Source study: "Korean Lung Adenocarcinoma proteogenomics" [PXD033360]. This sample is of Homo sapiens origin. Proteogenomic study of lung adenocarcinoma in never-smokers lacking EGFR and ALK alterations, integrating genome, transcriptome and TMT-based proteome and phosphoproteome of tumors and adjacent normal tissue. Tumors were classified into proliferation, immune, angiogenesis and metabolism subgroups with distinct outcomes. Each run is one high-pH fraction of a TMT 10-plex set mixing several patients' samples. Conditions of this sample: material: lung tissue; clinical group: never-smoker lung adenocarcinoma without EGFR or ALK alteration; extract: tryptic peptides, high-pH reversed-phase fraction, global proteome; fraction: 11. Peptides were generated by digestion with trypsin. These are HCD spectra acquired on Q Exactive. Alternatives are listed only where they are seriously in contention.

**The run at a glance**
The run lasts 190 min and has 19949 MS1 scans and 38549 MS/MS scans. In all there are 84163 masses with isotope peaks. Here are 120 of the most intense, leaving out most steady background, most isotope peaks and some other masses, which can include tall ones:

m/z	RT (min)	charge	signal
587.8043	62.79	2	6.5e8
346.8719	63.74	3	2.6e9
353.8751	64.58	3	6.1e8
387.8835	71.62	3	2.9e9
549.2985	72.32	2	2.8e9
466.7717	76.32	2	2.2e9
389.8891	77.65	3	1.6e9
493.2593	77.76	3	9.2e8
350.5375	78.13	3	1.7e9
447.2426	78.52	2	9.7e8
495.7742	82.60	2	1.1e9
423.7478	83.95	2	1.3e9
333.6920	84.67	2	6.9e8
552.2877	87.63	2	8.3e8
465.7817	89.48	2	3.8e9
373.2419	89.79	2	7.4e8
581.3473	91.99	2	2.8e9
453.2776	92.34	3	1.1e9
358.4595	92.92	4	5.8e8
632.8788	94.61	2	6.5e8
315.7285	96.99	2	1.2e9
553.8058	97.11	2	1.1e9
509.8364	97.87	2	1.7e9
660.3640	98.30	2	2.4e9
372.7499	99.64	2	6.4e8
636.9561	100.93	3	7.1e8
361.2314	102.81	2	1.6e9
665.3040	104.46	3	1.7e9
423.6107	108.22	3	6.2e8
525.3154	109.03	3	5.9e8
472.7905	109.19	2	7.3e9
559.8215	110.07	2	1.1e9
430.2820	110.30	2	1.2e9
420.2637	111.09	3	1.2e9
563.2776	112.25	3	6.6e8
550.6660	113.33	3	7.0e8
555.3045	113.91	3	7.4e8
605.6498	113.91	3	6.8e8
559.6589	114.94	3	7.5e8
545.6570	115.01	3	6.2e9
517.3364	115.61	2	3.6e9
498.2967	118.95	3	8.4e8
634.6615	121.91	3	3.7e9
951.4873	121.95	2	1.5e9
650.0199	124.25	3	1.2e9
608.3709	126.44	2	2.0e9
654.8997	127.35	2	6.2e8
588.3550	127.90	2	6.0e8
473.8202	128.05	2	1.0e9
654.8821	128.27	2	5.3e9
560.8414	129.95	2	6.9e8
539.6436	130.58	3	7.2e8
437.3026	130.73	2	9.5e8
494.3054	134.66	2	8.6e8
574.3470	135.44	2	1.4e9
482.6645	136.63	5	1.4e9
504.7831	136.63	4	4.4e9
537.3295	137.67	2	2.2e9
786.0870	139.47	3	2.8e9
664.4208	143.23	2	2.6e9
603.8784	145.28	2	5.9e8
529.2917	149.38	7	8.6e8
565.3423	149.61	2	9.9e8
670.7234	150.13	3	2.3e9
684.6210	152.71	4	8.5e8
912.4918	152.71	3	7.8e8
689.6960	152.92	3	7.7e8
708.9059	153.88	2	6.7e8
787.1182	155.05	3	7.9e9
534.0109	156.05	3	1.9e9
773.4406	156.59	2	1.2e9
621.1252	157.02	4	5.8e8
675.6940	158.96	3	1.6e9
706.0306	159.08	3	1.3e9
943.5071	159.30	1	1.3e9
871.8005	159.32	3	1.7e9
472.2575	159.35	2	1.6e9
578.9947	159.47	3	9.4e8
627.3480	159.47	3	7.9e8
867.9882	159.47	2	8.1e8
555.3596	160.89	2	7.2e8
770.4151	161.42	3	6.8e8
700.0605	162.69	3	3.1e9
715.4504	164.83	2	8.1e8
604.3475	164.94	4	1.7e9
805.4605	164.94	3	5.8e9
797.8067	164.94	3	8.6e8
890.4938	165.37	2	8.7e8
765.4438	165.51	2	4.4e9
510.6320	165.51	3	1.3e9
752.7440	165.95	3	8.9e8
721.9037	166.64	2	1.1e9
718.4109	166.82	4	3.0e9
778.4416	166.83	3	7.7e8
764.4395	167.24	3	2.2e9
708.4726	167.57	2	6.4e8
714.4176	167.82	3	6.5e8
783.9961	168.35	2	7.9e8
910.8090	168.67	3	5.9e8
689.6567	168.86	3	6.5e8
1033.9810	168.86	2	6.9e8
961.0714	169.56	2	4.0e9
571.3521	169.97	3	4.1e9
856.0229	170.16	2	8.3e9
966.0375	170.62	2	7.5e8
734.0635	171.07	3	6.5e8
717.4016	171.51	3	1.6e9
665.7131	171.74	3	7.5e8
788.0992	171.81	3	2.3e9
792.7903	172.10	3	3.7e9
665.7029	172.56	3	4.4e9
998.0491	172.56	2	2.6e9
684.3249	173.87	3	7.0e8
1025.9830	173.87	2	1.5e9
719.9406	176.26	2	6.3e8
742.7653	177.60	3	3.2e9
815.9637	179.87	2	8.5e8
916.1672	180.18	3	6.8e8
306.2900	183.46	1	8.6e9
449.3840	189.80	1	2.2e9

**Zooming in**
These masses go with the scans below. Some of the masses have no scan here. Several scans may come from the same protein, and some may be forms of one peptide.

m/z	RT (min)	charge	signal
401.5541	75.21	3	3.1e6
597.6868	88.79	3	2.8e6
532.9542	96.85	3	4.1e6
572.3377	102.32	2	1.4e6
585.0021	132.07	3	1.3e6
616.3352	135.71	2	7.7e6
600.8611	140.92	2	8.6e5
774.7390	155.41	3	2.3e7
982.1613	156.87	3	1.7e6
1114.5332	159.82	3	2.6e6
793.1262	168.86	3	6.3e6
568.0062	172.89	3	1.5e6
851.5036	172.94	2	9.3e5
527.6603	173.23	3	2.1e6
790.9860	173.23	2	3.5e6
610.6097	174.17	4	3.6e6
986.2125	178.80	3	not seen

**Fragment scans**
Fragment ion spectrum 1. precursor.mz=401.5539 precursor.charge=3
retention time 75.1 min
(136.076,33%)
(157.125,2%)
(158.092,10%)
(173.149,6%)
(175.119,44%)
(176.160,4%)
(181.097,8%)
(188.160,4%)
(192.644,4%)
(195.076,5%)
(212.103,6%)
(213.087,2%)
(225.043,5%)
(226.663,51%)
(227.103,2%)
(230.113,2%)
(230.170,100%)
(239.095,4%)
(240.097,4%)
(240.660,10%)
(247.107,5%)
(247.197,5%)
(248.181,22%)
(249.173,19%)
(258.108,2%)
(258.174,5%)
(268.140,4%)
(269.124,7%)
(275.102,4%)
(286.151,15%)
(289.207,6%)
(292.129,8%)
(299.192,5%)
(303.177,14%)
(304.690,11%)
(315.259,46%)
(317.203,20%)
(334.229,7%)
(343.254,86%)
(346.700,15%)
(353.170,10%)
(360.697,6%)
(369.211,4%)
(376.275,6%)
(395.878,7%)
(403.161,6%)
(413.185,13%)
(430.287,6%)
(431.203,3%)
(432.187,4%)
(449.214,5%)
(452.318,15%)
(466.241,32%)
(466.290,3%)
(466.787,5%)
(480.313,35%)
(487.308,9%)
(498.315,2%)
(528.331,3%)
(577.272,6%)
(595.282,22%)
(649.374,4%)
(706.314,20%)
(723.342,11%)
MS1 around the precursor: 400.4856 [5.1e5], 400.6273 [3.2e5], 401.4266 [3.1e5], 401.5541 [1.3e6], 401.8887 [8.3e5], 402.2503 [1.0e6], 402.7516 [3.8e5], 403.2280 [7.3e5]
Identified fragments:
- 175.119: y1
- 303.177: y2
- 466.241: y3
- 595.282: y4
- 723.342: y5
- 343.254: b1
- 480.313: b2
- 240.660: b2++
- 304.690: b3++
- 369.211: b4++
- 158.092: y1-NH3
- 286.151: y2-NH3
- 449.214: y3-NH3
- 577.272: y4-H2O
- 706.314: y5-NH3
- 353.170: y5-H2O++
- 360.697: b4-NH3++
- 315.259: a1
- 452.318: a2
- 395.878: parent-NH3+++
- 230.113: internal-QE-CO
- 240.097: internal-QE-H2O
- 258.108: internal-QE
- 292.129: internal-YQ
- 136.076: imm(Y)
- 230.170: whole tag
First choice: (+229.16)-LHQEYQR
Conf.: near certain, 99%

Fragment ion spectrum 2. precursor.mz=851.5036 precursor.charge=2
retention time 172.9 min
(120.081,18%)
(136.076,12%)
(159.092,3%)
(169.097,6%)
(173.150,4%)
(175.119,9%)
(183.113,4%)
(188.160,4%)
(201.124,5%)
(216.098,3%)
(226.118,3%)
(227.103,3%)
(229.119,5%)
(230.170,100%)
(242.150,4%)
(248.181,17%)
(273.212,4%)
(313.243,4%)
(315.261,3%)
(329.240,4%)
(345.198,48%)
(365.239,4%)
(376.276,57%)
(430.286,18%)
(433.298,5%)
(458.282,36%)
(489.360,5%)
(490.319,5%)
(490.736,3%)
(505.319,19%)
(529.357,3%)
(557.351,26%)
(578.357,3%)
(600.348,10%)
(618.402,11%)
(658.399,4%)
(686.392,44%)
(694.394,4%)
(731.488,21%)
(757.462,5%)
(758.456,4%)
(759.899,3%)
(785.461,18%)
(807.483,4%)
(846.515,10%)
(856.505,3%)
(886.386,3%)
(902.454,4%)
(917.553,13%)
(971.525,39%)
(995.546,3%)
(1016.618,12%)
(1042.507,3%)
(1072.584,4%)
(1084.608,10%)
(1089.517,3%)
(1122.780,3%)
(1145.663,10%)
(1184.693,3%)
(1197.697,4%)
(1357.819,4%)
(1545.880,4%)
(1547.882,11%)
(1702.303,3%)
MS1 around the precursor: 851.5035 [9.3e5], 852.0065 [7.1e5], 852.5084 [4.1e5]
Identified fragments:
- 376.276: y1
- 505.319: y2
- 618.402: y3
- 731.488: y4
- 846.515: y5
- 917.553: y6
- 1016.618: y7
- 1145.663: y8
- 1357.819: y10
- 345.198: b1
- 458.282: b2
- 557.351: b3
- 686.392: b4
- 785.461: b5
- 856.505: b6
- 971.525: b7
- 1084.608: b8
- 1197.697: b9
- 430.286: a2
- 529.357: a3
- 658.399: a4
- 757.462: a5
- 201.124: internal-VE-CO
- 229.119: internal-VE
- 230.170: whole tag
First choice: (+229.16)-DLVEVADILEK(+229.16)
Conf.: near certain, 99%

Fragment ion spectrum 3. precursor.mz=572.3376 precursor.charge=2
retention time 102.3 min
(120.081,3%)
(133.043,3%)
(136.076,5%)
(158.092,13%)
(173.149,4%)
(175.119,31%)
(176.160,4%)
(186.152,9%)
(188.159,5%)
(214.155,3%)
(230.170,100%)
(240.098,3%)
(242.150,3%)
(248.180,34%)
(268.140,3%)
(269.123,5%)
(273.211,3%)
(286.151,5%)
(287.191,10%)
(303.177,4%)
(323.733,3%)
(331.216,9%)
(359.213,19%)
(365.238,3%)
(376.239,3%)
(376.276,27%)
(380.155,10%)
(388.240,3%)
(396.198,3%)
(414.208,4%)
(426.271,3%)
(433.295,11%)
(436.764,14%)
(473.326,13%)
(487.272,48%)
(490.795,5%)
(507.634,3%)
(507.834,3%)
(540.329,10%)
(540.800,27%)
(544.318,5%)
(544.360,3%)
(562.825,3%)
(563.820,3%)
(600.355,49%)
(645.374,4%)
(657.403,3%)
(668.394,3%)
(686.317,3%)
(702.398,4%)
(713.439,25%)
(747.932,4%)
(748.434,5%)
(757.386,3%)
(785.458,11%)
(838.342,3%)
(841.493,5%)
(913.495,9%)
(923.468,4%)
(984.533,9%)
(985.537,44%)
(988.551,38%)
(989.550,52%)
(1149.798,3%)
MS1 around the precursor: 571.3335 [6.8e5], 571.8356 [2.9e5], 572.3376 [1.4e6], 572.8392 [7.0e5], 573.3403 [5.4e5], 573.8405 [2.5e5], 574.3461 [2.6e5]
Identified fragments:
- 175.119: y1
- 303.177: y2
- 544.318: y4
- 657.403: y5
- 785.458: y6
- 359.213: b1
- 487.272: b2
- 600.355: b3
- 713.439: b4
- 841.493: b5
- 158.092: y1-NH3
- 286.151: y2-NH3
- 414.208: y3-NH3
- 331.216: a1
- 563.820: parent-NH3++
- 230.170: whole tag
First choice: (+229.16)-EQILQQR
Conf.: near certain, 99%

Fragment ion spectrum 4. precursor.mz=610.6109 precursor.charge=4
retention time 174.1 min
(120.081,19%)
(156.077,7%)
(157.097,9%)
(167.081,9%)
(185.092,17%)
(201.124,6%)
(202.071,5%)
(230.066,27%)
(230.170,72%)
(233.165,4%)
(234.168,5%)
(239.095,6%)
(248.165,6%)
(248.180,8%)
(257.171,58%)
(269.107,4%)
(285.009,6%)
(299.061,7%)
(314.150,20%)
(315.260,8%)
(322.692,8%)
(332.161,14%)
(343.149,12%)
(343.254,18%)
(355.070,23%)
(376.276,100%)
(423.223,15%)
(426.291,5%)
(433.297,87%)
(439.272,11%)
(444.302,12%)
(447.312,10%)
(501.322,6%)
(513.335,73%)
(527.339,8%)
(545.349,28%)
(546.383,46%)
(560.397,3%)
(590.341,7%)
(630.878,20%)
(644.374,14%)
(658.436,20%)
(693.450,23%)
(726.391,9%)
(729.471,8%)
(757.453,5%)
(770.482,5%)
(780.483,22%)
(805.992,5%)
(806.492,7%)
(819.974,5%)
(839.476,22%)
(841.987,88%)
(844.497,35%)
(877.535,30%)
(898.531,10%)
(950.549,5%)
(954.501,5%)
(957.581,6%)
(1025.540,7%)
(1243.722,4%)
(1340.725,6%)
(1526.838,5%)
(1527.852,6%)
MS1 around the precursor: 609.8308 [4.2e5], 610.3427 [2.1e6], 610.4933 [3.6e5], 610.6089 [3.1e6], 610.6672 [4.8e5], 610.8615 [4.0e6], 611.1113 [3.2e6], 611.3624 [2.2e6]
Identified fragments:
- 376.276: y1
- 513.335: y2
- 257.171: y2++
- 644.374: y3
- 322.692: y3++
- 757.453: y4
- 590.341: y8++
- 343.254: b1
- 444.302: b2
- 545.349: b3
- 658.436: b4
- 729.471: b5
- 844.497: b6
- 957.581: b7
- 630.878: b9++
- 841.987: b13++
- 898.531: b14++
- 426.291: b2-H2O
- 527.339: b3-H2O
- 1243.722: b9-NH3
- 315.260: a1
- 269.107: internal-MH
- 423.223: internal-PPID
- 120.081: imm(F)
- 230.170: whole tag
First choice: (+229.16)-LTTLADLFRPPIDLMHK(+229.16)
Conf.: near certain, 99%

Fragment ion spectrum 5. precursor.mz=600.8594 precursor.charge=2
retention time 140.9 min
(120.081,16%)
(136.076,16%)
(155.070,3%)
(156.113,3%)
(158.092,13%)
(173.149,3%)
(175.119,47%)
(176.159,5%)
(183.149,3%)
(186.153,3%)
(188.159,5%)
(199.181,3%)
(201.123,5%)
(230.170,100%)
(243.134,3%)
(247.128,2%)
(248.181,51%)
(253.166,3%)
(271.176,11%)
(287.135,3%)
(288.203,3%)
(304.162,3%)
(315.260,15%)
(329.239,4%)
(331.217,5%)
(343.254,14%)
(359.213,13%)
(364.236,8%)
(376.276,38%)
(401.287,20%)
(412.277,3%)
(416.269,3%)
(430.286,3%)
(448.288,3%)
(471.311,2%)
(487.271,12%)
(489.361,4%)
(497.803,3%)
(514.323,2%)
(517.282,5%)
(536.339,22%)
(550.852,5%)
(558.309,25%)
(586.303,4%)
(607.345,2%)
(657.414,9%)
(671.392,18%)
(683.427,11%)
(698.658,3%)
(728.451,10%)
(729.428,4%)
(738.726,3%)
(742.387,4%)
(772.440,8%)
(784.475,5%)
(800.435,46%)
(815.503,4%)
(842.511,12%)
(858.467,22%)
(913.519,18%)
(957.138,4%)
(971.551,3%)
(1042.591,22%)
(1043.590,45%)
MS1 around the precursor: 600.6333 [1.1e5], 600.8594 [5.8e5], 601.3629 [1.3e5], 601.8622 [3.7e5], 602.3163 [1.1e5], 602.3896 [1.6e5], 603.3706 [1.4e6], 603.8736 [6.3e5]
Identified fragments:
- 175.119: y1
- 288.203: y2
- 401.287: y3
- 842.511: y7
- 359.213: b1
- 487.271: b2
- 558.309: b3
- 671.392: b4
- 800.435: b5
- 913.519: b6
- 158.092: y1-NH3
- 271.176: y2-NH3
- 331.217: a1
- 772.440: a5
- 230.170: whole tag
First choice: (+229.16)-EQAIELLR
Conf.: near certain, 99%

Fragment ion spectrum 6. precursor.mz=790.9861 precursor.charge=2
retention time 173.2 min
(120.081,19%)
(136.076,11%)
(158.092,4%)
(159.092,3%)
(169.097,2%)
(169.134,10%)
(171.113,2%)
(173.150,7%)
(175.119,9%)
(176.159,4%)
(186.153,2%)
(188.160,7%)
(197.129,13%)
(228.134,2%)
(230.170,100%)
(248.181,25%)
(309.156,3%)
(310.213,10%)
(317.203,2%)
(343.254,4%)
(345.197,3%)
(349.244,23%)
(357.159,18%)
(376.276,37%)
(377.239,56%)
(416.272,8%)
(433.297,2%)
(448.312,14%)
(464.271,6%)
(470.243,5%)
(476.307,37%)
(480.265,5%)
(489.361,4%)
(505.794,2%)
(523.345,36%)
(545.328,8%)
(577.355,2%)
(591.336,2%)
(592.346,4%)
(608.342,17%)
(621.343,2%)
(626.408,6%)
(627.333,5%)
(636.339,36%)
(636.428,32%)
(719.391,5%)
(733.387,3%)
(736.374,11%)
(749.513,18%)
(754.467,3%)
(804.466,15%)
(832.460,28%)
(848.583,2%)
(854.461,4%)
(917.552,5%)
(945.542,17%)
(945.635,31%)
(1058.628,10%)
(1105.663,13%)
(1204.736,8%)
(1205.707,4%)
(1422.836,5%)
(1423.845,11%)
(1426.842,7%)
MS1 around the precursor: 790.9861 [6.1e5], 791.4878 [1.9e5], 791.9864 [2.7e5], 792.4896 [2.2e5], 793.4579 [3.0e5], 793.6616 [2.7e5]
Identified fragments:
- 376.276: y1
- 523.345: y2
- 636.428: y3
- 749.513: y4
- 848.583: y5
- 945.635: y6
- 1105.663: y7
- 1204.736: y8
- 377.239: b1
- 476.307: b2
- 636.339: b3
- 733.387: b4
- 832.460: b5
- 945.542: b6
- 1058.628: b7
- 1205.707: b8
- 349.244: a1
- 448.312: a2
- 608.342: a3
- 804.466: a5
- 917.552: a6
- 169.134: internal-PV-CO
- 197.129: internal-PV
- 310.213: internal-PVI
- 357.159: internal-VC(+57.02)P
- 470.243: internal-C(+57.02)PVI
- 120.081: imm(F)
- 230.170: whole tag
First choice: (+229.16)-FVC(+57.02)PVILFK(+229.16)
Conf.: near certain, 99%

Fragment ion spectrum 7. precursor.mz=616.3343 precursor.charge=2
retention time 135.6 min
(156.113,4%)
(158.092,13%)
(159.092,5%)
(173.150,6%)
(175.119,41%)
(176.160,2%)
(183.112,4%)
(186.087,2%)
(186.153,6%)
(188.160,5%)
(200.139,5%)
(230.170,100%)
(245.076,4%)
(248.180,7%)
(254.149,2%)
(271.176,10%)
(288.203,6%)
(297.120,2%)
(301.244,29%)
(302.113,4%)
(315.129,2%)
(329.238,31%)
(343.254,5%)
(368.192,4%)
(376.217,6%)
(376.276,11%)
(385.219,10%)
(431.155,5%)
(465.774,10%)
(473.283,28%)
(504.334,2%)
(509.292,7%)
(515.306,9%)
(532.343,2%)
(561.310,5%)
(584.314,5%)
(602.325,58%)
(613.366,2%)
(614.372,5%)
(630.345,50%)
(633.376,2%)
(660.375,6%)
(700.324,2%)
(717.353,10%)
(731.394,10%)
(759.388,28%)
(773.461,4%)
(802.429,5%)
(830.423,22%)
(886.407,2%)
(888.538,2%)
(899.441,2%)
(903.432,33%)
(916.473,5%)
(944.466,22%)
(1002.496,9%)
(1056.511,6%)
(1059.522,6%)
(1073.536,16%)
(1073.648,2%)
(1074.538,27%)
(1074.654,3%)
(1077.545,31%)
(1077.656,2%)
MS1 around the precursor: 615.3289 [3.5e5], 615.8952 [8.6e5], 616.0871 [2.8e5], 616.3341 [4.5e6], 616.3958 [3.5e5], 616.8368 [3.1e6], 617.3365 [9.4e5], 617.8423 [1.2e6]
Identified fragments:
- 175.119: y1
- 288.203: y2
- 473.283: y4
- 602.325: y5
- 717.353: y6
- 903.432: y7
- 329.238: b1
- 630.345: b3
- 759.388: b4
- 830.423: b5
- 944.466: b6
- 158.092: y1-NH3
- 271.176: y2-NH3
- 385.219: y3-NH3
- 584.314: y5-H2O
- 700.324: y6-NH3
- 886.407: y7-NH3
- 301.244: a1
- 731.394: a4
- 802.429: a5
- 916.473: a6
- 186.087: internal-AN
- 245.076: internal-DE
- 297.120: internal-EAN-H2O
- 302.113: internal-WD
- 315.129: internal-EAN
- 431.155: internal-WDE
- 159.092: imm(W)
- 230.170: whole tag
First choice: (+229.16)-VWDEANLR
Conf.: near certain, 99%

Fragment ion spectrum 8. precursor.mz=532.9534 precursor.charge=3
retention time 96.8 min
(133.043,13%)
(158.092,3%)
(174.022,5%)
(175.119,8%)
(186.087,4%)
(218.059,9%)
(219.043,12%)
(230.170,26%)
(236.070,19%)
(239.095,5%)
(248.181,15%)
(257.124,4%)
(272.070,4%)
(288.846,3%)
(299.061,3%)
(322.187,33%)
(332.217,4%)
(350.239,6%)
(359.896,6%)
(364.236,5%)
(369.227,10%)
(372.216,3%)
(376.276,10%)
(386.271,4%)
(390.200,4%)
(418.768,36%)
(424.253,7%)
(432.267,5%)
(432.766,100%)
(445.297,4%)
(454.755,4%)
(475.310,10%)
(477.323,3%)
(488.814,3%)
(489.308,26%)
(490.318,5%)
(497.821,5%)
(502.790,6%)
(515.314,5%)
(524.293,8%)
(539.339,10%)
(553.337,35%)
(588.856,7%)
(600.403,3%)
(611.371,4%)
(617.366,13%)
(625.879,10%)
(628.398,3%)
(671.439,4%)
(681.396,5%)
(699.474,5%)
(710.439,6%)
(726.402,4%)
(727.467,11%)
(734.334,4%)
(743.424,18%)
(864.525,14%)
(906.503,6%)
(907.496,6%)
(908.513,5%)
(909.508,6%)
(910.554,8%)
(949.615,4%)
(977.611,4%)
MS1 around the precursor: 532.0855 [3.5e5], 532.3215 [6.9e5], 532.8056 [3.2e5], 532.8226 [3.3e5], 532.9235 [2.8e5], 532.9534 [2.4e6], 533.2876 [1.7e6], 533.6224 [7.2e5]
Identified fragments:
- 236.070: y2
- 386.271: b1
- 515.314: b2
- 628.398: b3
- 727.467: b4
- 364.236: b4++
- 864.525: b5
- 432.766: b5++
- 977.611: b6
- 489.308: b6++
- 553.337: b7++
- 588.856: b8++
- 617.366: b9++
- 681.396: b10++
- 218.059: y2-H2O
- 611.371: b3-NH3
- 710.439: b4-NH3
- 424.253: b5-NH3++
- 600.403: a3
- 699.474: a4
- 949.615: a6
- 158.092: internal-GQ-CO
- 186.087: internal-GQ
- 257.124: internal-QAG
- 133.043: imm(C(cam))
- 230.170: whole tag
First choice: (+229.16)-REIVHIQAGQC(+57.02)G
Conf.: toss-up, 50%
Also possible: (+229.16)-REIVHLQAGQC(+57.02)G [toss-up, 50%]

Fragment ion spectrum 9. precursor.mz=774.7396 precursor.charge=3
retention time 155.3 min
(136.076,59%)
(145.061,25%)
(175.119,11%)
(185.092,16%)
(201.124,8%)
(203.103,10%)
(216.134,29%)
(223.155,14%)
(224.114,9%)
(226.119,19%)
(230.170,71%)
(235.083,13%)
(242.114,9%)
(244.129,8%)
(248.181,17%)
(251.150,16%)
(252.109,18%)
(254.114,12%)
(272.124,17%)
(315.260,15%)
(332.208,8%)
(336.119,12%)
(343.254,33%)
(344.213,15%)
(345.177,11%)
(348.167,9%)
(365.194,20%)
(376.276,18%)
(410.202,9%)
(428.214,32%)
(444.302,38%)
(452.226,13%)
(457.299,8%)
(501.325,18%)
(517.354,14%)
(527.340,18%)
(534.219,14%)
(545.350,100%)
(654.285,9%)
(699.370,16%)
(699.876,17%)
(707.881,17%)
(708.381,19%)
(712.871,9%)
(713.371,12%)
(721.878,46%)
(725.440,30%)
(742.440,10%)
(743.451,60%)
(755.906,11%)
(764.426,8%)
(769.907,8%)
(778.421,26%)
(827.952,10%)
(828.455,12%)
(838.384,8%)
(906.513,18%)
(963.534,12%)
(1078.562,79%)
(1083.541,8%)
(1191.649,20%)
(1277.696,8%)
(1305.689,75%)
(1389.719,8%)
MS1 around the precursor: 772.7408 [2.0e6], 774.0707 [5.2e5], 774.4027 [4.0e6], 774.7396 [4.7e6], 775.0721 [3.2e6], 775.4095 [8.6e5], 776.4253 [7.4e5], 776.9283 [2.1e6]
Identified fragments:
- 343.254: b1
- 444.302: b2
- 545.350: b3
- 743.451: b5
- 906.513: b6
- 963.534: b7
- 1078.562: b8
- 1191.649: b9
- 1305.689: b10
- 721.878: b11++
- 778.421: b12++
- 827.952: b13++
- 244.129: y3-H2O
- 345.177: y4-CH4SO
- 527.340: b3-H2O
- 725.440: b5-H2O
- 712.871: b11-H2O++
- 713.371: b11-NH3++
- 769.907: b12-NH3++
- 315.260: a1
- 517.354: a3
- 1277.696: a10
- 145.061: internal-SG
- 185.092: internal-TT-H2O
- 203.103: internal-TT
- 223.155: internal-HL-CO
- 224.114: internal-NH-CO
- 251.150: internal-HL
- 252.109: internal-NH
- 336.119: internal-YGD
- 365.194: internal-LNH
- 534.219: internal-PTYGD
- 136.076: imm(Y)
- 230.170: whole tag
- 828.455: b13++ iso1
First choice: (+229.16)-LTTPTYGDLNHLVSATM(+15.99)SGV
Conf.: very likely, 90%

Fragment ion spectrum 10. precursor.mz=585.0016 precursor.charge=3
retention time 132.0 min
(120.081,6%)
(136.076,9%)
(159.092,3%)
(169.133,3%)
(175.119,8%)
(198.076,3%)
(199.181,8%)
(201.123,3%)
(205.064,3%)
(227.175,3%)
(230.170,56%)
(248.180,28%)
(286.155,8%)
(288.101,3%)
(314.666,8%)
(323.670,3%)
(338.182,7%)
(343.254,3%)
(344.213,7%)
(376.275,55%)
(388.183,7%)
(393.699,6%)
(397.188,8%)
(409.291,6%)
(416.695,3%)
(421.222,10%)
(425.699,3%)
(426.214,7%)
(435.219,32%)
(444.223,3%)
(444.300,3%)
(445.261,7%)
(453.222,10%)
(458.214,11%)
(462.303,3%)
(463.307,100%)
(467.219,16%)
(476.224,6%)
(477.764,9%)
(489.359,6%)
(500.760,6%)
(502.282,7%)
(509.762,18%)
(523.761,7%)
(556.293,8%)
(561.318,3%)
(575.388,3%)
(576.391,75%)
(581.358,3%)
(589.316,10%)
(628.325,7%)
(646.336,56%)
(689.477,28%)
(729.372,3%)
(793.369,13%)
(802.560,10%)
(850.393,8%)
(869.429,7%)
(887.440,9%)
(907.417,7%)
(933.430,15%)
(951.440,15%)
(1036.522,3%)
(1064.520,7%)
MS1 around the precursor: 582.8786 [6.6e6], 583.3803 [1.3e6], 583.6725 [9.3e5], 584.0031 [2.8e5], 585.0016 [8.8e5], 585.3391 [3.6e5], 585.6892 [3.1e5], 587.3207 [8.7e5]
Identified fragments:
- 376.275: y1
- 463.307: y2
- 576.391: y3
- 689.477: y4
- 802.560: y5
- 344.213: b2
- 445.261: b3
- 502.282: b4
- 589.316: b5
- 646.336: b6
- 793.369: b7
- 850.393: b8
- 951.440: b9
- 1064.520: b10
- 628.325: b6-H2O
- 729.372: b7-CH4SO
- 887.440: b9-CH4SO
- 933.430: b9-H2O
- 561.318: a5
- 1036.522: a10
- 199.181: internal-LL-CO
- 201.123: internal-IS
- 205.064: internal-GM(+15.99)
- 227.175: internal-LL
- 230.170: whole tag
First choice: (+229.16)-GGTGSGM(+15.99)GTLLISK(+229.16)
Conf.: toss-up, 50%
Also possible: (+229.16)-GGTGSGM(+15.99)GTLLLSK(+229.16) [toss-up, 50%]

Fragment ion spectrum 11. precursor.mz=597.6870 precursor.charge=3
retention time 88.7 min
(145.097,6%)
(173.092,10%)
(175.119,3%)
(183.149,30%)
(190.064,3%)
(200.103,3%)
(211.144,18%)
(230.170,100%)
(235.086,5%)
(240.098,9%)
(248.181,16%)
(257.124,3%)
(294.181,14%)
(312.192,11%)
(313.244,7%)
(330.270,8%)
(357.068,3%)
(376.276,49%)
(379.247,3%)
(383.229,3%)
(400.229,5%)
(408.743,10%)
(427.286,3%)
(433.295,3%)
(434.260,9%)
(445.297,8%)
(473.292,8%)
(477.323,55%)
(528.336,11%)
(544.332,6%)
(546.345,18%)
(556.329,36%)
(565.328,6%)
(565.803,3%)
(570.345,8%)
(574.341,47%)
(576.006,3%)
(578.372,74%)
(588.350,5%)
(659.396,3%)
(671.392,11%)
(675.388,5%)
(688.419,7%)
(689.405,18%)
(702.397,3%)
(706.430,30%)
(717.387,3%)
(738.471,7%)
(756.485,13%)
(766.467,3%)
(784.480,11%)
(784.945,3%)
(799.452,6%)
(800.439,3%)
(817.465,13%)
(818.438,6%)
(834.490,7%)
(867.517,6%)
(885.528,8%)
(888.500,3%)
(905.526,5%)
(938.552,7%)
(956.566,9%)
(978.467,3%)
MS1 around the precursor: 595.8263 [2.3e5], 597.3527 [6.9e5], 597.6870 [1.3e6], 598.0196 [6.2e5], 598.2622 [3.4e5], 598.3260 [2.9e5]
Identified fragments: nothing assigned
First choice: unknown

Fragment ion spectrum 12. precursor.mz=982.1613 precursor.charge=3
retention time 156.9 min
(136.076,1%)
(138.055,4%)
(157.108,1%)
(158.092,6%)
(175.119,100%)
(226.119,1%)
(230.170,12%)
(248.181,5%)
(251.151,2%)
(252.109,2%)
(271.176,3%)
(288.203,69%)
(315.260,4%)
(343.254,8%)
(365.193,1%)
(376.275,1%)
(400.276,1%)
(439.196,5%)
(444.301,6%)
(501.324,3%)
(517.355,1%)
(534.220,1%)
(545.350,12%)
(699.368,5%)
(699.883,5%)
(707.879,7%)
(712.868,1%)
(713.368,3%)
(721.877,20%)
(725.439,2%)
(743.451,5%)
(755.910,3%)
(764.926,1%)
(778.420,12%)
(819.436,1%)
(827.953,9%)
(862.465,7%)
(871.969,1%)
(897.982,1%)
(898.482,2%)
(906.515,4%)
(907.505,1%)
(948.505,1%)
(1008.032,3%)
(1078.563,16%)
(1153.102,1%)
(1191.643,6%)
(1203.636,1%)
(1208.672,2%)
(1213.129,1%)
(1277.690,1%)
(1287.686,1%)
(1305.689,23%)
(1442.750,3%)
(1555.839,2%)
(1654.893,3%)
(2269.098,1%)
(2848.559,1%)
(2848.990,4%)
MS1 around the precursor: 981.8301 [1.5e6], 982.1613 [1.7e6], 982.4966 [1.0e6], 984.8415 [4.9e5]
Compared with scan 9, the neutral mass is about 622.27 Da heavier. Shared peaks include scan 9's b5, b6, b8, b9, b10, b11++, b12++ and b13++.
Identified fragments:
- 175.119: y1
- 288.203: y2
- 439.196: y3
- 343.254: b1
- 444.301: b2
- 545.350: b3
- 743.451: b5
- 906.515: b6
- 1078.563: b8
- 1191.643: b9
- 1305.689: b10
- 1442.750: b11
- 721.877: b11++
- 1555.839: b12
- 778.420: b12++
- 1654.893: b13
- 827.953: b13++
- 157.108: y1-H2O
- 158.092: y1-NH3
- 271.176: y2-NH3
- 725.439: b5-H2O
- 1287.686: b10-H2O
- 712.868: b11-H2O++
- 713.368: b11-NH3++
- 819.436: b13-NH3++
- 862.465: b14-H2O++
- 897.982: b15-H2O++
- 898.482: b15-NH3++
- 948.505: b16-H2O++
- 315.260: a1
- 517.355: a3
- 1277.690: a10
- 251.151: internal-HL
- 252.109: internal-NH
- 365.193: internal-LNH
- 534.220: internal-PTYGD
- 136.076: imm(Y)
- 230.170: whole tag
First choice: (+229.16)-LTTPTYGDLNHLVSATM(+15.99)SGVTTC(+47.98)LR
Conf.: very likely, 90%

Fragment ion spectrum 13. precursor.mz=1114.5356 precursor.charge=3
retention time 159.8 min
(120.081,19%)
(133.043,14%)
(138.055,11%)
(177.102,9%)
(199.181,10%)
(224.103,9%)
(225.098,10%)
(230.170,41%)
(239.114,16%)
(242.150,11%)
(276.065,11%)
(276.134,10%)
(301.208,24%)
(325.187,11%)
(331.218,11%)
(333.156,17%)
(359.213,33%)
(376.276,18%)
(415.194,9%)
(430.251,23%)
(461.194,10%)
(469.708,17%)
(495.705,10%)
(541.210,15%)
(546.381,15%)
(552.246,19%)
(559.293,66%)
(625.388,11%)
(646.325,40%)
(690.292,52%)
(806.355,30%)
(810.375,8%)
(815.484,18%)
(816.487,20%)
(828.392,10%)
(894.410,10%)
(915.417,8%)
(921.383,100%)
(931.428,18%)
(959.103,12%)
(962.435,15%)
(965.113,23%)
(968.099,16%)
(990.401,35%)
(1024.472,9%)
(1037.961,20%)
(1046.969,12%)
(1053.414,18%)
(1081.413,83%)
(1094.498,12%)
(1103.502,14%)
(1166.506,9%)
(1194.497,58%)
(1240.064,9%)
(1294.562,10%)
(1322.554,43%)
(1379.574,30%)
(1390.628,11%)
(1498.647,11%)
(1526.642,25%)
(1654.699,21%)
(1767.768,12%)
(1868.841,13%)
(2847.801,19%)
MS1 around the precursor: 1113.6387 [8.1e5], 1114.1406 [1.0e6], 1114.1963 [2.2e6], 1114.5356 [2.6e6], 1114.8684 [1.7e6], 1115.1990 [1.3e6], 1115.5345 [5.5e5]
Identified fragments:
- 359.213: b1
- 430.251: b2
- 559.293: b3
- 646.325: b4
- 806.355: b5
- 921.383: b6
- 1081.413: b7
- 1194.497: b8
- 1322.554: b9
- 1379.574: b10
- 1526.642: b11
- 1654.699: b12
- 1868.841: b14
- 1046.969: b16++
- 1103.502: b17++
- 1037.961: b16-H2O++
- 1094.498: b17-H2O++
- 331.218: a1
- 1053.414: a7
- 1166.506: a8
- 1294.562: a9
- 1498.647: a11
- 225.098: internal-HS
- 239.114: internal-TH
- 242.150: internal-LQ
- 276.065: internal-C(+57.02)D
- 276.134: internal-FQ
- 333.156: internal-QGF
- 120.081: imm(F)
- 133.043: imm(C(cam))
- 230.170: whole tag
First choice: (+229.16)-EAESC(+57.02)DC(+57.02)LQGFQLTHSLGGGTGSGM(+15.99)GTLLI
Conf.: toss-up, 45%
Also possible: (+229.16)-EAESC(+57.02)DC(+57.02)LQGFQLTHSLGGGTGSGM(+15.99)GTLLL [toss-up, 45%]

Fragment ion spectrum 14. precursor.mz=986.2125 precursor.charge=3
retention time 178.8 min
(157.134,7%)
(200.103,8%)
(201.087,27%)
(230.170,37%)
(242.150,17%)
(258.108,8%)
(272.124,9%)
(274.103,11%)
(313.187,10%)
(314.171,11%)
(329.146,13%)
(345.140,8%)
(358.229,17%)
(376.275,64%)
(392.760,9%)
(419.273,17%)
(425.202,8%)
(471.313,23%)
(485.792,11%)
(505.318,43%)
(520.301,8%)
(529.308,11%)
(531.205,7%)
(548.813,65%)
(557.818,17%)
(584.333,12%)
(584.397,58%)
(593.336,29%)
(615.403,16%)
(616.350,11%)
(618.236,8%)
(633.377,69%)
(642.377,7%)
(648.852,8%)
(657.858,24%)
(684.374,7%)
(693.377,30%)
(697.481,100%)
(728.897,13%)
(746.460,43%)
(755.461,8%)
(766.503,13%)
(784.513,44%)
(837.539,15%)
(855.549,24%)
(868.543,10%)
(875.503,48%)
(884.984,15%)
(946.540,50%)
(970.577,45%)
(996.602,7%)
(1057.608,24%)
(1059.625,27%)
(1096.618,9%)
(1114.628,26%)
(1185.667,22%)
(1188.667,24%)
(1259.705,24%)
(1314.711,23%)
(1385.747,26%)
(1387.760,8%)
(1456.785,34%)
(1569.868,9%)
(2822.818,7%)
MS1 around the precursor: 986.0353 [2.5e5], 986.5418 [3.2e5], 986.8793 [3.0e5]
Identified fragments:
- 376.275: y1
- 505.318: y2
- 633.377: y3
- 746.460: y4
- 875.503: y5
- 946.540: y6
- 1059.625: y7
- 1188.667: y8
- 1259.705: y9
- 1387.760: y10
- 358.229: b1
- 471.313: b2
- 584.397: b3
- 697.481: b4
- 784.513: b5
- 855.549: b6
- 970.577: b7
- 1057.608: b8
- 1114.628: b9
- 1185.667: b10
- 1314.711: b11
- 1385.747: b12
- 1456.785: b13
- 1569.868: b14
- 616.350: y3-NH3
- 766.503: b5-H2O
- 837.539: b6-H2O
- 1096.618: b9-H2O
- 200.103: internal-QA
- 201.087: internal-AE
- 242.150: internal-LQ
- 258.108: internal-QE
- 272.124: internal-AEA
- 274.103: internal-SAD
- 313.187: internal-ALQ
- 314.171: internal-AEL
- 329.146: internal-QAE
- 345.140: internal-SGAE
- 230.170: whole tag
First choice: (+229.16)-QLLLSADSGAEAALQAELAEIQEK(+229.16)
Conf.: near certain, 99%

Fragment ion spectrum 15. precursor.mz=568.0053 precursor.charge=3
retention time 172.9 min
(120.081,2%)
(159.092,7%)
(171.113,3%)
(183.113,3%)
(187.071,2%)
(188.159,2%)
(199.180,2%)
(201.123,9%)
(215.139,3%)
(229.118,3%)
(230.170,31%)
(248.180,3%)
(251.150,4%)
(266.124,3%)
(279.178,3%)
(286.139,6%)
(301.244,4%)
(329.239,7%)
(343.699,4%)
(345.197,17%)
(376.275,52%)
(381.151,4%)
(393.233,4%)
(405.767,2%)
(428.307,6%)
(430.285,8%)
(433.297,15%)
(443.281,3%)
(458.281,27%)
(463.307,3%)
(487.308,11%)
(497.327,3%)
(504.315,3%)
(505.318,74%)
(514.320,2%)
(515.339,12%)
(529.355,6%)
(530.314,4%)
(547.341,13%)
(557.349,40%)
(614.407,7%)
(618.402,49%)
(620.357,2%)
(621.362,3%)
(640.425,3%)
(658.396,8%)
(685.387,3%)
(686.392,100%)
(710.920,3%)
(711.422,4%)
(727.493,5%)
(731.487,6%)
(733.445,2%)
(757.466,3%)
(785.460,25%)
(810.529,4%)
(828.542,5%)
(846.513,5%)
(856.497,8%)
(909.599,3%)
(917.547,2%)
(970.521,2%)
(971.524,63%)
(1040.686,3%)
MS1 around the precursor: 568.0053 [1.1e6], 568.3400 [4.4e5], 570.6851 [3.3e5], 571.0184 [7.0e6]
Same neutral mass as scan 2, at another charge and at about the same time. Recurring here: scan 2's b6, b7, y1, y2, y3, y4, y5 and y6.
Identified fragments:
- 376.275: y1
- 505.318: y2
- 618.402: y3
- 731.487: y4
- 846.513: y5
- 917.547: y6
- 345.197: b1
- 458.281: b2
- 557.349: b3
- 686.392: b4
- 785.460: b5
- 856.497: b6
- 971.524: b7
- 487.308: y2-H2O
- 430.285: a2
- 529.355: a3
- 658.396: a4
- 757.466: a5
- 171.113: internal-VA
- 187.071: internal-AD
- 201.123: internal-VE-CO
- 229.118: internal-VE
- 286.139: internal-VAD
- 230.170: whole tag
First choice: (+229.16)-DLVEVADILEK(+229.16)
Conf.: near certain, 99%

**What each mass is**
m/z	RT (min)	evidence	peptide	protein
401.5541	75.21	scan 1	(+229.16)-LHQEYQR	SYNE1
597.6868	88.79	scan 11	unknown	-
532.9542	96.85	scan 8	(+229.16)-REIVHIQAGQC(+57.02)G (I or L uncertain)	TUBB4B (or a close relative)
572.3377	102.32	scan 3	(+229.16)-EQILQQR	SYNE1 (or a close relative)
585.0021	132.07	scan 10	(+229.16)-GGTGSGM(+15.99)GTLLISK(+229.16) (I or L uncertain)	TUBB4B (or a close relative)
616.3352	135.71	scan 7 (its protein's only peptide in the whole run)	(+229.16)-VWDEANLR	SDSL (rests on one peptide)
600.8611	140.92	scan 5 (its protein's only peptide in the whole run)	(+229.16)-EQAIELLR	TNS4 (rests on one peptide)
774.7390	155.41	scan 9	(+229.16)-LTTPTYGDLNHLVSATM(+15.99)SGV	TUBB4B (or a close relative)
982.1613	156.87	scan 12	(+229.16)-LTTPTYGDLNHLVSATM(+15.99)SGVTTC(+47.98)LR	TUBB4B (or a close relative)
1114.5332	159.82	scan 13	(+229.16)-EAESC(+57.02)DC(+57.02)LQGFQLTHSLGGGTGSGM(+15.99)GTLLI (I or L uncertain)	TUBB4B (or a close relative)
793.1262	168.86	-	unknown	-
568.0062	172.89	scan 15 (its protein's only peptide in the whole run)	(+229.16)-DLVEVADILEK(+229.16)	GRPEL2 (rests on one peptide)
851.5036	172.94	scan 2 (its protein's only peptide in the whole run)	(+229.16)-DLVEVADILEK(+229.16)	GRPEL2 (rests on one peptide)
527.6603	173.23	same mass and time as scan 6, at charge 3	(+229.16)-FVC(+57.02)PVILFK(+229.16)	MTMR14
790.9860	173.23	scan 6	(+229.16)-FVC(+57.02)PVILFK(+229.16)	MTMR14
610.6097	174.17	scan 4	(+229.16)-LTTLADLFRPPIDLMHK(+229.16)	UBXN7
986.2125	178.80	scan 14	(+229.16)-QLLLSADSGAEAALQAELAEIQEK(+229.16)	SYNE1

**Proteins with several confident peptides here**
- Scans 1, 3 and 14: 3 peptides of Nesprin-1 (SYNE1, Q8NF91). These scans cover residues 3062-3068, 3493-3499 and 7630-7653 of its 8797 residues. 1 of the peptides could also come from a close relative.
- Scans 8, 9, 10, 12 and 13: 5 peptides of Tubulin beta-4B chain (TUBB4B, P68371). These scans cover residues 2-13, 123-154 and 217-241 of its 445 residues. Each could also come from a close relative.